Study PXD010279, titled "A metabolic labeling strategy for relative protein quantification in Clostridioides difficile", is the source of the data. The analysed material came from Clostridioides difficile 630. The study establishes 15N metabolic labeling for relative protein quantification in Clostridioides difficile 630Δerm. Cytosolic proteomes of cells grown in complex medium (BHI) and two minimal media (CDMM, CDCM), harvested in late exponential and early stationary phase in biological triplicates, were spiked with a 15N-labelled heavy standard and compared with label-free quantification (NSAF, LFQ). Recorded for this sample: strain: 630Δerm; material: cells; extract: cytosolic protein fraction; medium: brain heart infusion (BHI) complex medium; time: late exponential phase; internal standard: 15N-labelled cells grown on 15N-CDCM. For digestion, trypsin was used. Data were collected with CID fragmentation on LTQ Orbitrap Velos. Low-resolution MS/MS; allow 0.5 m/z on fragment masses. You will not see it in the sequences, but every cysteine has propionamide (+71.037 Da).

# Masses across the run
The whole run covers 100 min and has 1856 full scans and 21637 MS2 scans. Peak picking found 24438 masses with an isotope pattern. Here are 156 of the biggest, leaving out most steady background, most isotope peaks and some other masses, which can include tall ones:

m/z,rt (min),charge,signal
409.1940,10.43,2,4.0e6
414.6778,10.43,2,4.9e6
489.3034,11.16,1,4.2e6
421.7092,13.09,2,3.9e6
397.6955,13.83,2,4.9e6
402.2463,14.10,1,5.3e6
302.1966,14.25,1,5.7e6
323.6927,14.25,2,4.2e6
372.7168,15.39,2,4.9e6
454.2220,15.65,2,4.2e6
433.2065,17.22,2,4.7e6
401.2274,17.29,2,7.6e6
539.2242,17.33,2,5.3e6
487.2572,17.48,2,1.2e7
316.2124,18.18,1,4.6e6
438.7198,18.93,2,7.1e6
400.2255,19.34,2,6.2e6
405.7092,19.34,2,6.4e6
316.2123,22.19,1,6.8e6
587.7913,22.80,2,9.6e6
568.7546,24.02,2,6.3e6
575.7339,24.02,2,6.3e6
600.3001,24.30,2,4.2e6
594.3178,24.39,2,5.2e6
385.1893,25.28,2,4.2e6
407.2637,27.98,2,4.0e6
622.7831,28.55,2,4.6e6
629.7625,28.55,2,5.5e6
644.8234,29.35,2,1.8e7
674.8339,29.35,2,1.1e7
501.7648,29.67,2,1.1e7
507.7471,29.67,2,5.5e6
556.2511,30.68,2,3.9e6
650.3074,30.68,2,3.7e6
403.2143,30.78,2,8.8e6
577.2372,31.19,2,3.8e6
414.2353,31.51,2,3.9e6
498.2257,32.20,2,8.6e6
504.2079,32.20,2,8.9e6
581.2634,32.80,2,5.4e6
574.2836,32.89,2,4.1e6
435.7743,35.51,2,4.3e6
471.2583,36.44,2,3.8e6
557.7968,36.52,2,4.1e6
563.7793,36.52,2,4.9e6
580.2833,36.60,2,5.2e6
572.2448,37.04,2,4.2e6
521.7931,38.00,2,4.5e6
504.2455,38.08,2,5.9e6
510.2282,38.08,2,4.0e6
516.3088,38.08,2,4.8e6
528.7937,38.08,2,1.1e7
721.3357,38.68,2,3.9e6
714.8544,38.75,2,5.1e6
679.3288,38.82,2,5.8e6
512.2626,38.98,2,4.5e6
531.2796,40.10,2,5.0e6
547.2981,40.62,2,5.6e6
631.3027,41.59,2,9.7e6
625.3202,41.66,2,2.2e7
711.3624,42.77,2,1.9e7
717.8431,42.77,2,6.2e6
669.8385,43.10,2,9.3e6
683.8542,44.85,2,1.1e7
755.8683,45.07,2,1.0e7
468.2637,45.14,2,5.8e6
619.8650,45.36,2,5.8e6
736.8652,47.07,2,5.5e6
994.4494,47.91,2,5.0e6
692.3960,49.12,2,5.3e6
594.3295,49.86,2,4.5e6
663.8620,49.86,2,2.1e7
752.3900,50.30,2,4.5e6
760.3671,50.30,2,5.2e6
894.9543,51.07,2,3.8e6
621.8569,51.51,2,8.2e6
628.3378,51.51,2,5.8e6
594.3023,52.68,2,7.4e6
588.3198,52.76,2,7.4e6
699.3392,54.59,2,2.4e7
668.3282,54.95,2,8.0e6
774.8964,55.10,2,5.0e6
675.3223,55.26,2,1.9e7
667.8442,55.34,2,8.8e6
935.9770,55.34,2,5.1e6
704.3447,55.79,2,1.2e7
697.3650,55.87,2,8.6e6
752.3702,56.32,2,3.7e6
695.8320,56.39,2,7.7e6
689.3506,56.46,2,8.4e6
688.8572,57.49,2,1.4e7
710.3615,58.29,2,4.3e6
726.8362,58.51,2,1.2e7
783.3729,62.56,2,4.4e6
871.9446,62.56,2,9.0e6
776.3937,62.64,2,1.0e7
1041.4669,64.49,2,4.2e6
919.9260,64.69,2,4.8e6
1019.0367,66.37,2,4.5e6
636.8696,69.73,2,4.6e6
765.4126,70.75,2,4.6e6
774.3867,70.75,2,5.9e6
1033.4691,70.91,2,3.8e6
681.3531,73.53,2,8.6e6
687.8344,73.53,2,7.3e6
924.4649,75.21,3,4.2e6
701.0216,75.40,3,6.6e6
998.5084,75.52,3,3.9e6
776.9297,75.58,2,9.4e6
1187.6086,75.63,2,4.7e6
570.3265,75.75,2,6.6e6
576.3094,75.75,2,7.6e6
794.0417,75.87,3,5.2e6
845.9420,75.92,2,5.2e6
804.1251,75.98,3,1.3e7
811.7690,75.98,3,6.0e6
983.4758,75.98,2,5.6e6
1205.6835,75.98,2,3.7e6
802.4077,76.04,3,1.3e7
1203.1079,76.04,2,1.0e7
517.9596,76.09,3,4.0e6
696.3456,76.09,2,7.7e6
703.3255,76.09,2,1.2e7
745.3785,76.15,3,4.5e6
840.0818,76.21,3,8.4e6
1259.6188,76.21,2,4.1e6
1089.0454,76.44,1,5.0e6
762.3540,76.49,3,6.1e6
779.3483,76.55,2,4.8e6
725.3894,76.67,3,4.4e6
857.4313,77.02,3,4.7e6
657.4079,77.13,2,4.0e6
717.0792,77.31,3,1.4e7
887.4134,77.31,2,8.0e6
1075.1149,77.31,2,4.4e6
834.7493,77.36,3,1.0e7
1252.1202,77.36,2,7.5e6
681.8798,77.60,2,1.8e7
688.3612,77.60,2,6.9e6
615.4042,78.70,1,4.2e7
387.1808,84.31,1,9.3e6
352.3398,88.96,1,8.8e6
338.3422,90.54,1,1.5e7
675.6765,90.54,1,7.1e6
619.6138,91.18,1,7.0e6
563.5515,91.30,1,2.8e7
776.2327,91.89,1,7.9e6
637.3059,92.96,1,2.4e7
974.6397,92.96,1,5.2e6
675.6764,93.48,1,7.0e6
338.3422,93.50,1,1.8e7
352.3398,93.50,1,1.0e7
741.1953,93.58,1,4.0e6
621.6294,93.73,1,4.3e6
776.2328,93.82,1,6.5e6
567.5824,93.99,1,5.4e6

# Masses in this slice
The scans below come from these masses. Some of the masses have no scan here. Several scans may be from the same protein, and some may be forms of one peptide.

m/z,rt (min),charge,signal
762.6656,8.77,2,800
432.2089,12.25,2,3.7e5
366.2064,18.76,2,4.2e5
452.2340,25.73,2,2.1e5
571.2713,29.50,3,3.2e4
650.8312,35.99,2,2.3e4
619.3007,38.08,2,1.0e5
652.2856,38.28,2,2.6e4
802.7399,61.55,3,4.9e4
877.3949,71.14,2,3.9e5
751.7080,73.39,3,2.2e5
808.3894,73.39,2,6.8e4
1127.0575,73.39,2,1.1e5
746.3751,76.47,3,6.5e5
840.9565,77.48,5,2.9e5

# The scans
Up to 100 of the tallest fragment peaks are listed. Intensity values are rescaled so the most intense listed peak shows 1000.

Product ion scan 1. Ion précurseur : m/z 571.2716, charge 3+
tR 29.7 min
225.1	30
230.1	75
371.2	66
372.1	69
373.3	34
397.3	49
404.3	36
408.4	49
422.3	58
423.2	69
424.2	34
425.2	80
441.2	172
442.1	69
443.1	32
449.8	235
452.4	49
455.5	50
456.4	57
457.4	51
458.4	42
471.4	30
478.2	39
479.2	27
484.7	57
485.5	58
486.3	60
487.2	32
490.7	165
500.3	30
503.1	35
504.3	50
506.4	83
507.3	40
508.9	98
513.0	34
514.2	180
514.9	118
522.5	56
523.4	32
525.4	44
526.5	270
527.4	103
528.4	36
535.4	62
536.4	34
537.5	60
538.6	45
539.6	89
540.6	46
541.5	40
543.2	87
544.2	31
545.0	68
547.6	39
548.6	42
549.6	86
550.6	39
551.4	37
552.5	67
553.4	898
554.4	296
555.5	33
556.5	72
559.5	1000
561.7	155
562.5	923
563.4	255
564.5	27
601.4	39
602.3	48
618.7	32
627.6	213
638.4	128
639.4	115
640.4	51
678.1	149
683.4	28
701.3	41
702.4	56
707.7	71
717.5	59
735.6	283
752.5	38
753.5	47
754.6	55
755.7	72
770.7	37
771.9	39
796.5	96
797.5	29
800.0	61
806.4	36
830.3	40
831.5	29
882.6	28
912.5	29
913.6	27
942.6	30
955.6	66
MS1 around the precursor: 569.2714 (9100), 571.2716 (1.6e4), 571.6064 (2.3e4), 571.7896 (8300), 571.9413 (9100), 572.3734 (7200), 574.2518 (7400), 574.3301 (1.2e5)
Fragment assignments:
449.8: y(7)++
678.1: y(11)++
735.6: y(12)++
490.7: y(12)+++
701.3: b(6)
441.2: y(3) or b(4)-H2O
506.4: y(8)++ or b(9)-H2O++
627.6: y(10)++ or b(11)-H2O++
Likeliest peptide: EIDTQNISQNQEHR
Assignment confidence: secure
Source protein: Transcription termination factor Rho (rho, Q180Y6)

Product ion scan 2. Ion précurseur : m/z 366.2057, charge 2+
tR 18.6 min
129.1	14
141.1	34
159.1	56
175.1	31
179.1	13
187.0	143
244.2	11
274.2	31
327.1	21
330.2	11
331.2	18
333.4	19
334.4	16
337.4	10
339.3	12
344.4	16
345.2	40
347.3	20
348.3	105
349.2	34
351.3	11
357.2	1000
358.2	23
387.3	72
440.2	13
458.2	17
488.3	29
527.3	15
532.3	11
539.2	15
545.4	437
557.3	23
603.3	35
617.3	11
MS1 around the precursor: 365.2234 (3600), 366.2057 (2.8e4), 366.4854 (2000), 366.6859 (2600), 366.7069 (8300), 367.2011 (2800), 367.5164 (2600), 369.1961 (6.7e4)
Fragment assignments:
175.1: y(1)
274.2: y(2)
387.3: y(3)
488.3: y(4)
545.4: y(5)
187.0: b(2)
345.2: b(4)
557.3: b(6)
327.1: b(4)-H2O
159.1: a(2)
357.2: precursor-H2O++
Likeliest peptide: GEGTLVR
Assignment confidence: secure
Source protein: Large ribosomal subunit assembly factor BipA (bipA, Q185Q6)

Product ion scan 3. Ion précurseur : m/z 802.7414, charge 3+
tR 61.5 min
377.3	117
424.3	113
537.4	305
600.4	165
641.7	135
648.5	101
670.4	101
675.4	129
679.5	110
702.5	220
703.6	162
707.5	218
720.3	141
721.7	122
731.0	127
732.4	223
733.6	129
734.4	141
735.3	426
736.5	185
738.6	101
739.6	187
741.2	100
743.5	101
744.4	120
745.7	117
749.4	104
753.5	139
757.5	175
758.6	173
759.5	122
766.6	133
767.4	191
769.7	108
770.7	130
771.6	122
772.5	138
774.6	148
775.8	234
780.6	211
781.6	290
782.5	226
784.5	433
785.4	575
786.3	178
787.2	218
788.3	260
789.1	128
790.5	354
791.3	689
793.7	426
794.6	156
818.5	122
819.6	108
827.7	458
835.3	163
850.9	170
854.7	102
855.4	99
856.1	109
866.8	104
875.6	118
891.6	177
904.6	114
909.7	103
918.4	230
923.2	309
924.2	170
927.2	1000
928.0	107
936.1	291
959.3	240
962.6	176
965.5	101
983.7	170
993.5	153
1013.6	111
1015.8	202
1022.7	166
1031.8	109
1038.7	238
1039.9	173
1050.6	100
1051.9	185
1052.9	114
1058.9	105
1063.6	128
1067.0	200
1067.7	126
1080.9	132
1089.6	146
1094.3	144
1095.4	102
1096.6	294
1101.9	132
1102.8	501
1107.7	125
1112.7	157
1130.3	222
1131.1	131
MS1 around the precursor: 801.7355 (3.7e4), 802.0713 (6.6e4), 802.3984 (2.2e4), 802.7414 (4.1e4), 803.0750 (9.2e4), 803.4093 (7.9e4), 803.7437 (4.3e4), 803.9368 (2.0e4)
Fragment assignments:
377.3: y(3)
675.4: y(6)
827.7: y(16)++
891.6: y(17)++
927.2: y(18)++
983.7: y(19)++
1089.6: y(21)++
753.5: b(8)
1063.6: b(12)
766.6: b(16)++
923.2: b(19)++
959.3: b(20)++
537.4: b(6)-NH3
Likeliest peptide: GNGVLIAQGPGVTM[Oxidation]GYSLNALSDR
Assignment confidence: secure
Source protein: Large ribosomal subunit assembly factor BipA (bipA, Q185Q6)

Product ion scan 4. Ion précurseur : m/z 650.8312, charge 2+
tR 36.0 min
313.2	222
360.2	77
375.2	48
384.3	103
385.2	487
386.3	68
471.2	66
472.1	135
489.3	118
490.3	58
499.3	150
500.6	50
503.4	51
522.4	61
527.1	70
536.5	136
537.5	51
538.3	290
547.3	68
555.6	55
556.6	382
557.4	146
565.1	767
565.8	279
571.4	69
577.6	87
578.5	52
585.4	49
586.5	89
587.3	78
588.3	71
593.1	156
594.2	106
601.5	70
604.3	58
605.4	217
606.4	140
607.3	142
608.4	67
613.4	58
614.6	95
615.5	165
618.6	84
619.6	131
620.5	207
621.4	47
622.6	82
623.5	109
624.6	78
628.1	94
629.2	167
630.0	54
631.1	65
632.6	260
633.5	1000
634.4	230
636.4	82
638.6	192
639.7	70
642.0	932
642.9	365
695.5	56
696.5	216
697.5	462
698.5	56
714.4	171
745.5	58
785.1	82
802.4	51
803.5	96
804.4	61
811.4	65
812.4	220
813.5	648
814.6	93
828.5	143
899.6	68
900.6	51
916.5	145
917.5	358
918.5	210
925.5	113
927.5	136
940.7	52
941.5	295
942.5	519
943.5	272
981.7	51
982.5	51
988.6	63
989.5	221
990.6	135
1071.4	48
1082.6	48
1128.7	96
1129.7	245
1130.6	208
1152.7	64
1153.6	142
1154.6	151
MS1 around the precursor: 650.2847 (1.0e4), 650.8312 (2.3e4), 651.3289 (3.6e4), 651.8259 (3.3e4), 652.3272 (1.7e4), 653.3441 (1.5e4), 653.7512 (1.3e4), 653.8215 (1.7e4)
Fragment assignments: none made
Likeliest peptide: unknown

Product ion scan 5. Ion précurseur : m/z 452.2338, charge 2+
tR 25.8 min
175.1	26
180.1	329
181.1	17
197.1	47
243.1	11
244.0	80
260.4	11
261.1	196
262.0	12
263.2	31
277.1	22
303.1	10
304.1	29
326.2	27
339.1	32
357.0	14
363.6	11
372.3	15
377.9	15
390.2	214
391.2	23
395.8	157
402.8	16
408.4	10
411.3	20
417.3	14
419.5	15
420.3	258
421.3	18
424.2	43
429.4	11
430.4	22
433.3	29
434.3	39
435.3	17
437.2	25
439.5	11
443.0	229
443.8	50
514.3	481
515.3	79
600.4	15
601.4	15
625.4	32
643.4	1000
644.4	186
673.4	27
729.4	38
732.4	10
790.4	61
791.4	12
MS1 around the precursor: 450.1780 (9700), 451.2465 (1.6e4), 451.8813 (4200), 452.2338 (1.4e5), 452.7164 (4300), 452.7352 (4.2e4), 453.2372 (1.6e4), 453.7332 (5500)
Fragment assignments:
175.1: y(1)
304.1: y(2)
514.3: y(4)
643.4: y(5)
790.4: y(6)
395.8: y(6)++
261.1: b(2)
390.2: b(3)
729.4: b(6)
625.4: y(5)-H2O
443.0: precursor-H2O++
391.2: b(3) 13C
515.3: y(4) 13C
644.4: y(5) 13C
791.4: y(6) 13C
Likeliest peptide: LM[Oxidation]EPIER
Assignment confidence: secure
Source protein: Large ribosomal subunit assembly factor BipA (bipA, Q185Q6)

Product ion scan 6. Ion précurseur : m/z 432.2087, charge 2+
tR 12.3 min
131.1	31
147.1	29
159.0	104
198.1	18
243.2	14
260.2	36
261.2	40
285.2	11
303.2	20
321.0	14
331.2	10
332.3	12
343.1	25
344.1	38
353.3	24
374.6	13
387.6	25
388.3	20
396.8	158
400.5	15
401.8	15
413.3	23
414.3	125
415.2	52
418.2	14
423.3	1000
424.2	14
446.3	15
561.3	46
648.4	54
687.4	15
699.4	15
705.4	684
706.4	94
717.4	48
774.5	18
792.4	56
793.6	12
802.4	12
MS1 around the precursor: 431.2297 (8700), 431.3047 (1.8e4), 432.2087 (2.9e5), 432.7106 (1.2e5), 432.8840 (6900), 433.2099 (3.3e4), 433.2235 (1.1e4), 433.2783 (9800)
Fragment assignments:
147.1: y(1)
260.2: y(2)
331.2: y(3)
561.3: y(5)
648.4: y(6)
705.4: y(7)
353.3: y(7)++
792.4: y(8)
396.8: y(8)++
159.0: b(2)
303.2: b(4)
418.2: b(5)
717.4: b(8)
131.1: a(2)
423.3: precursor-H2O++
706.4: y(7) 13C
793.6: y(8) 13C
Likeliest peptide: ASGSDDAIK
Assignment confidence: secure
Source protein: Large ribosomal subunit assembly factor BipA (bipA, Q185Q6)

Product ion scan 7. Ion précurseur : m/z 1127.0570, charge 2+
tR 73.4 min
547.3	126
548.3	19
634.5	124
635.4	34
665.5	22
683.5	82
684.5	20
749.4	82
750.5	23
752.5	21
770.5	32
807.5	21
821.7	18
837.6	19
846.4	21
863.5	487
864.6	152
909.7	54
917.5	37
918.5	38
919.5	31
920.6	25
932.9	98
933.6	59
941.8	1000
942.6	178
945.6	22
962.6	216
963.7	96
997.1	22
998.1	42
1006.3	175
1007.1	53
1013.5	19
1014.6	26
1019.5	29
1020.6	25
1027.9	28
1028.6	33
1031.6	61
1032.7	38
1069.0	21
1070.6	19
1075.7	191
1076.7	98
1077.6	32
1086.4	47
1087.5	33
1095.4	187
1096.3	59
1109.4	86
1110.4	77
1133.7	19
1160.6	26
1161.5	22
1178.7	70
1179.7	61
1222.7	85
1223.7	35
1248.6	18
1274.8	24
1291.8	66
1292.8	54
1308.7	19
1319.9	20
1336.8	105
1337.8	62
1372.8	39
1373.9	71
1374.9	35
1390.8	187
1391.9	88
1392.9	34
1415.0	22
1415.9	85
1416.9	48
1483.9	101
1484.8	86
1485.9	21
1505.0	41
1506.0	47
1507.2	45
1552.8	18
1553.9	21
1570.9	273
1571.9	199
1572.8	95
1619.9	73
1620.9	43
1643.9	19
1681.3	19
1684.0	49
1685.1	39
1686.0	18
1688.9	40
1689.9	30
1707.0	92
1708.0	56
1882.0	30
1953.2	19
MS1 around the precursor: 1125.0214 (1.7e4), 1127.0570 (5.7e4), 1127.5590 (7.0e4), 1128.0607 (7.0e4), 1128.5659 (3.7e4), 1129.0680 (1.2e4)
Fragment assignments:
547.3: y(5)
634.5: y(6)
749.4: y(7)
863.5: y(8)
962.6: y(9)
1075.7: y(10)
1222.7: y(11)
1336.8: y(12)
1483.9: y(13)
1570.9: y(14)
1684.0: y(15)
1882.0: y(17)
941.8: y(17)++
1006.3: y(18)++
683.5: b(6)
770.5: b(7)
917.5: b(8)
1031.6: b(9)
1178.7: b(10)
1291.8: b(11)
1390.8: b(12)
1619.9: b(14)
1707.0: b(15)
945.6: y(9)-NH3
1553.9: y(14)-NH3
665.5: b(6)-H2O
752.5: b(7)-H2O
1013.5: b(9)-H2O
1014.6: b(9)-NH3
1160.6: b(10)-H2O
1274.8: b(11)-NH3
1372.8: b(12)-H2O
1688.9: b(15)-H2O
548.3: y(5) 13C
635.4: y(6) 13C
684.5: b(6) 13C
750.5: y(7) 13C
864.6: y(8) 13C
963.7: y(9) 13C
1032.7: b(9) 13C
1076.7: y(10) 13C
1161.5: b(10)-H2O 13C
1179.7: b(10) 13C
1223.7: y(11) 13C
1292.8: b(11) 13C
1337.8: y(12) 13C
1391.9: b(12) 13C
1484.8: y(13) 13C
1571.9: y(14) 13C
1620.9: b(14) 13C
1685.1: y(15) 13C
1708.0: b(15) 13C
Likeliest peptide: IEEPTLSM[Oxidation]NFLVNDSPFVGK
Assignment confidence: secure
Source protein: Large ribosomal subunit assembly factor BipA (bipA, Q185Q6)

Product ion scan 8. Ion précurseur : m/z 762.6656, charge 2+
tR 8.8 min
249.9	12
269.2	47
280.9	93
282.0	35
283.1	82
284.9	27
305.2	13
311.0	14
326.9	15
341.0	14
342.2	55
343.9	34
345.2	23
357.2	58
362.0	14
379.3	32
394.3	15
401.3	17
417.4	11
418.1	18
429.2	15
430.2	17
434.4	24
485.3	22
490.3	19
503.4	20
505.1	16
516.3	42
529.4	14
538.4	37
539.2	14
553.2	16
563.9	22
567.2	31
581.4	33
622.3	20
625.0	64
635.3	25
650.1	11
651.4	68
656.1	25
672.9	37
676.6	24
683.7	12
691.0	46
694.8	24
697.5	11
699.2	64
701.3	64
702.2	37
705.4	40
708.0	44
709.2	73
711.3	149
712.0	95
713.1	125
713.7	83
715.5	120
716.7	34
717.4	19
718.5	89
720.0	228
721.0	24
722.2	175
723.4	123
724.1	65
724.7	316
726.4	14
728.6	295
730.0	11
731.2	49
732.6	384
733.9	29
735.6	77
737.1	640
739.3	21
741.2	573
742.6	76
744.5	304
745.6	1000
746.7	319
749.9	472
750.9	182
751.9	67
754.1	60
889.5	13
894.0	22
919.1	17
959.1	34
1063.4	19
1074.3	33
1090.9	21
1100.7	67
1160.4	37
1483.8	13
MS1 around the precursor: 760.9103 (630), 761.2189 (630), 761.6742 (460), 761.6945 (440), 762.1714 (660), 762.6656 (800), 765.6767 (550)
Fragment assignments: none made
Likeliest peptide: no reliable match

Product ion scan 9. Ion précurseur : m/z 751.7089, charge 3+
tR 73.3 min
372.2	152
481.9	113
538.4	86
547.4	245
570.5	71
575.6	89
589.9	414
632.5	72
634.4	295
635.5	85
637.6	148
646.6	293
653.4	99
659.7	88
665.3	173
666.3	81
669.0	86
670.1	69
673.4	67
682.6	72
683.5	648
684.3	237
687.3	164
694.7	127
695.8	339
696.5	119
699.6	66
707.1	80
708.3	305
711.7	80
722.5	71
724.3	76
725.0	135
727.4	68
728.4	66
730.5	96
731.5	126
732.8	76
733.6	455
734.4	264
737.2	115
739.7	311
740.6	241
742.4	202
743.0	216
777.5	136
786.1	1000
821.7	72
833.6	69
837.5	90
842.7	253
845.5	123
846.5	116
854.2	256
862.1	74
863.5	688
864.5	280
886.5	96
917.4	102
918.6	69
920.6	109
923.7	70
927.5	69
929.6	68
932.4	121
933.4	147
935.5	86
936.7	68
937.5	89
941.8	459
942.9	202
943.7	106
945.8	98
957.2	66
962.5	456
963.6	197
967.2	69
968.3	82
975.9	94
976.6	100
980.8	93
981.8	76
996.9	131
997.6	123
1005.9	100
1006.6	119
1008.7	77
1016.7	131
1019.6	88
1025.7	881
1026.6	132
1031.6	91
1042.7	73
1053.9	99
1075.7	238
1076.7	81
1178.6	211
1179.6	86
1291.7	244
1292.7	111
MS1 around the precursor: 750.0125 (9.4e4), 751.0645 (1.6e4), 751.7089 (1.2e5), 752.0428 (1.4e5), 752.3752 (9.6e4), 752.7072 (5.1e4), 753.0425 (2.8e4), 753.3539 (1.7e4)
Same neutral mass as scan 7, in a different charge state and at about the same time. Recurring here: that scan's b(10), b(11), y(5), y(6), y(8), y(9), y(10) and y(17)++.
Fragment assignments:
547.4: y(5)
634.4: y(6)
863.5: y(8)
962.5: y(9)
1075.7: y(10)
538.4: y(10)++
669.0: y(12)++
742.4: y(13)++
786.1: y(14)++
842.7: y(15)++
941.8: y(17)++
372.2: b(3)
683.5: b(6)
917.4: b(8)
1031.6: b(9)
1178.6: b(10)
589.9: b(10)++
1291.7: b(11)
646.6: b(11)++
695.8: b(12)++
854.2: b(15)++
1025.7: b(18)++
833.6: y(15)-H2O++
967.2: b(17)-H2O++
1016.7: b(18)-H2O++
635.5: y(6) 13C
684.3: b(6) 13C
864.5: y(8) 13C
918.6: b(8) 13C
963.6: y(9) 13C
1076.7: y(10) 13C
1179.6: b(10) 13C
1292.7: b(11) 13C
Likeliest peptide: IEEPTLSM[Oxidation]NFLVNDSPFVGK
Assignment confidence: secure
Source protein: Large ribosomal subunit assembly factor BipA (bipA, Q185Q6)

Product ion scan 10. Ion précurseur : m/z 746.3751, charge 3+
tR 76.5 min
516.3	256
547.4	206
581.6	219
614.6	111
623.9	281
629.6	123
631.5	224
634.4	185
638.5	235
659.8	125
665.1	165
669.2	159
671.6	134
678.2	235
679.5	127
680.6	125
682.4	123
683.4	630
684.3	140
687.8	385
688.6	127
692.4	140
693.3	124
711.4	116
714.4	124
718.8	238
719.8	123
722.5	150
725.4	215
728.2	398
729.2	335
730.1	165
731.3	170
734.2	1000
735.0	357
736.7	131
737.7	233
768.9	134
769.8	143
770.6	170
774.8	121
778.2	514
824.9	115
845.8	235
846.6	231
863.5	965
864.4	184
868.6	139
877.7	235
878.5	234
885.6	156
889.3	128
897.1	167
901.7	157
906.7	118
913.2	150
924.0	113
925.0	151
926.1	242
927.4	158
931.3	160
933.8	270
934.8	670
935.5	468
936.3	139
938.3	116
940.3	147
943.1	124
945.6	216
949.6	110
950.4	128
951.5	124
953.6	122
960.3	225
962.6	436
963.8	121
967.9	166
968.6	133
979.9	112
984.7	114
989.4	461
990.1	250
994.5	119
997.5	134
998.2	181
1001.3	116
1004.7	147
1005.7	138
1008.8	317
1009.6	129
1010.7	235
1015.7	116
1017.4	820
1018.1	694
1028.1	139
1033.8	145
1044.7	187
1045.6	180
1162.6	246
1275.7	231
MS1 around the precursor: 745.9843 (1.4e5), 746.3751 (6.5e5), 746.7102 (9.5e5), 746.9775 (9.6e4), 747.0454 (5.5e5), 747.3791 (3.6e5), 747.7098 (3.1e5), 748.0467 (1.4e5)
Against scan 7, this peptide measures about 16.00 Da lighter. Recurring here: that scan's b(6), b(7), y(5), y(6), y(8) and y(9). Moved by the same mass, divided by the ion's charge: that scan's b(10) to 1162.6, b(11) to 1275.7, y(17)++ to 933.8, y(18)++ to 998.2.
Fragment assignments:
547.4: y(5)
634.4: y(6)
863.5: y(8)
962.6: y(9)
669.2: y(12)++
734.2: y(13)++
778.2: y(14)++
933.8: y(17)++
998.2: y(18)++
683.4: b(6)
770.6: b(7)
1162.6: b(10)
1275.7: b(11)
638.5: b(11)++
687.8: b(12)++
1017.4: b(18)++
1008.8: b(18)-H2O++
684.3: b(6) 13C
864.4: y(8) 13C
963.8: y(9) 13C
Likeliest peptide: IEEPTLSMNFLVNDSPFVGK
Assignment confidence: secure
Source protein: Large ribosomal subunit assembly factor BipA (bipA, Q185Q6)

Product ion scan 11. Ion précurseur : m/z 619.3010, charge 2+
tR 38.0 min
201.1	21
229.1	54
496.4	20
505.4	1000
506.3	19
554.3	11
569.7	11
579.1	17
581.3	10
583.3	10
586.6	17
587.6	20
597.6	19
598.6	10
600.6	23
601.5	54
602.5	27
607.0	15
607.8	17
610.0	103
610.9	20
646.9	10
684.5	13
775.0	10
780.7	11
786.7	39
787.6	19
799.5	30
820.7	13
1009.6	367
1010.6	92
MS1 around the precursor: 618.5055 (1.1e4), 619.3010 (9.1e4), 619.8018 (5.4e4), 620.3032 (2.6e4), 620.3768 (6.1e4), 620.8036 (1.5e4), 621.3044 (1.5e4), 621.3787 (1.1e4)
Fragment assignments:
799.5: y(7)
1009.6: y(9)
505.4: y(9)++
229.1: b(2)
201.1: a(2)
610.0: precursor-H2O++
1010.6: y(9) 13C
Likeliest peptide: VEPLDTTDGYK
Assignment confidence: secure
Source protein: Large ribosomal subunit assembly factor BipA (bipA, Q185Q6)

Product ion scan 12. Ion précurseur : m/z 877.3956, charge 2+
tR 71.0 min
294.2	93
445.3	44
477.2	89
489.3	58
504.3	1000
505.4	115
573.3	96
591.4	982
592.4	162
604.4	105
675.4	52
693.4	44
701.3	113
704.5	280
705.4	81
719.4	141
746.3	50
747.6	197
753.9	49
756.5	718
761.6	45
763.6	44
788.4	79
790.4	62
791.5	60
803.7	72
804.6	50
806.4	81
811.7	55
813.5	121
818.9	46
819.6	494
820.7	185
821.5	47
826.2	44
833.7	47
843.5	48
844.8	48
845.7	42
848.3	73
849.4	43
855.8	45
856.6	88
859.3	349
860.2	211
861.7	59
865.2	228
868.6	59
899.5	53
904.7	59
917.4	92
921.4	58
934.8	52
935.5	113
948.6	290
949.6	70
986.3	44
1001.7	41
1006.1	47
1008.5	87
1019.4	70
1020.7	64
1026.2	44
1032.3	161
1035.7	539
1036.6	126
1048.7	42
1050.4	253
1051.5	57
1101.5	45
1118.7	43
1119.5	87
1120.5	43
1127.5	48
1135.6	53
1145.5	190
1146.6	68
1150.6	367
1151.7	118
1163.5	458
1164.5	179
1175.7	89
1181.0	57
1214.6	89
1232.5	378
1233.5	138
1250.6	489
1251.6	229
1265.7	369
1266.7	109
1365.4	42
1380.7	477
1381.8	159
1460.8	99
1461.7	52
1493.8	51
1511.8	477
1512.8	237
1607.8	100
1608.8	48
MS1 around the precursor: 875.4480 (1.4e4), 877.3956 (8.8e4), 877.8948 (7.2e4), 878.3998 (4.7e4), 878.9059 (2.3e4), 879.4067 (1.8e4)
Fragment assignments:
294.2: y(2)
504.3: y(4)
591.4: y(5)
704.5: y(6)
819.6: y(7)
948.6: y(8)
1035.7: y(9)
1150.6: y(10)
1265.7: y(11)
1380.7: y(12)
1511.8: y(13)
756.5: y(13)++
489.3: b(4)
604.4: b(5)
719.4: b(6)
806.4: b(7)
935.5: b(8)
1050.4: b(9)
1163.5: b(10)
1250.6: b(11)
1460.8: b(13)
1607.8: b(14)
1493.8: y(13)-H2O
747.6: y(13)-H2O++
701.3: b(6)-H2O
788.4: b(7)-H2O
917.4: b(8)-H2O
1032.3: b(9)-H2O
1145.5: b(10)-H2O
1232.5: b(11)-H2O
1135.6: a(10)
868.6: precursor-H2O++
505.4: y(4) 13C
592.4: y(5) 13C
705.4: y(6) 13C
820.7: y(7) 13C
949.6: y(8) 13C
1036.6: y(9) 13C
1051.5: b(9) 13C
1146.6: b(10)-H2O 13C
1151.7: y(10) 13C
1164.5: b(10) 13C
1233.5: b(11)-H2O 13C
1251.6: b(11) 13C
1266.7: y(11) 13C
1381.8: y(12) 13C
1461.7: b(13) 13C
1512.8: y(13) 13C
1608.8: b(14) 13C
Likeliest peptide: LEMDDDSEDLSPLFK
Assignment confidence: secure
Source protein: Large ribosomal subunit assembly factor BipA (bipA, Q185Q6)

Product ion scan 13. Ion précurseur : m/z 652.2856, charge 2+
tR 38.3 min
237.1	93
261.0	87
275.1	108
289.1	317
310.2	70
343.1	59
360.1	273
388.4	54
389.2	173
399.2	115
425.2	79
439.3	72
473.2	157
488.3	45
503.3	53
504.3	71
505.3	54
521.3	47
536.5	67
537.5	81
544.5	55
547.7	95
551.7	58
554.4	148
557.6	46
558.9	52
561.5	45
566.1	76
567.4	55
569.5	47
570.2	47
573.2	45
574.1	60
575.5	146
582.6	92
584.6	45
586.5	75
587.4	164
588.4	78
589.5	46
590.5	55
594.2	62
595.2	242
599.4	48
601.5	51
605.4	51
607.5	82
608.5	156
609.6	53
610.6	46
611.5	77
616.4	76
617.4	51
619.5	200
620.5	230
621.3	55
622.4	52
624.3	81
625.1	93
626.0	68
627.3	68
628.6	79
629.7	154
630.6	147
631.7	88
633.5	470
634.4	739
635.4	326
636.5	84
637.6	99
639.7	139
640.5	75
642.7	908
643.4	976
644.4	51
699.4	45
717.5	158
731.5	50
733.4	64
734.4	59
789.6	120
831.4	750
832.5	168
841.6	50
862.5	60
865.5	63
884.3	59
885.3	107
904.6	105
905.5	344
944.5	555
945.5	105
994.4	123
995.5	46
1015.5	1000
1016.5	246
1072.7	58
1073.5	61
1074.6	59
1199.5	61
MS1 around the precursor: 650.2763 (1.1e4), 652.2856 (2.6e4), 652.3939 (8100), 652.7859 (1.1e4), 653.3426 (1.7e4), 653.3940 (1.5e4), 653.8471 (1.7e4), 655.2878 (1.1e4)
Fragment assignments:
310.2: y(2)
425.2: y(3)
554.4: y(4)
717.5: y(5)
831.4: y(6)
944.5: y(7)
1015.5: y(8)
289.1: b(2)
360.1: b(3)
473.2: b(4)
587.4: b(5)
994.4: b(8)
699.4: y(5)-H2O
343.1: b(3)-NH3
570.2: b(5)-NH3
733.4: b(6)-NH3
862.5: b(7)-NH3
261.0: a(2)
643.4: precursor-H2O++
588.4: b(5) 13C
832.5: y(6) 13C
945.5: y(7) 13C
995.5: b(8) 13C
1016.5: y(8) 13C
Likeliest peptide: NCAINYEDYK
Assignment confidence: secure
Source protein: Large ribosomal subunit assembly factor BipA (bipA, Q185Q6)

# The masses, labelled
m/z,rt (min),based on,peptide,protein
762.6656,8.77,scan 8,unlabelled,-
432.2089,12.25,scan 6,ASGSDDAIK,bipA
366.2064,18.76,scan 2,GEGTLVR,bipA
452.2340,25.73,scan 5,LM[Oxidation]EPIER,bipA
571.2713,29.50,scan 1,EIDTQNISQNQEHR,rho
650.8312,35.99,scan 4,unlabelled,-
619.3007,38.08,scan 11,VEPLDTTDGYK,bipA
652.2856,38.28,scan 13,NCAINYEDYK,bipA
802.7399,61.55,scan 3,GNGVLIAQGPGVTM[Oxidation]GYSLNALSDR,bipA
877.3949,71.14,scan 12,LEMDDDSEDLSPLFK,bipA
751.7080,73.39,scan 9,IEEPTLSM[Oxidation]NFLVNDSPFVGK,bipA
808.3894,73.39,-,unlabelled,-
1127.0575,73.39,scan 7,IEEPTLSM[Oxidation]NFLVNDSPFVGK,bipA
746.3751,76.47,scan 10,IEEPTLSMNFLVNDSPFVGK,bipA
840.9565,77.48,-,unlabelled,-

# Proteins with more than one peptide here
- Scans 2, 3, 5, 6, 7, 9, 10, 11, 12 and 13: 8 peptides of Large ribosomal subunit assembly factor BipA (bipA, Q185Q6). These scans cover residues 62-71, 176-190, 304-323, 349-359, 398-404, 462-468, 484-507 and 548-556 of its 607 residues.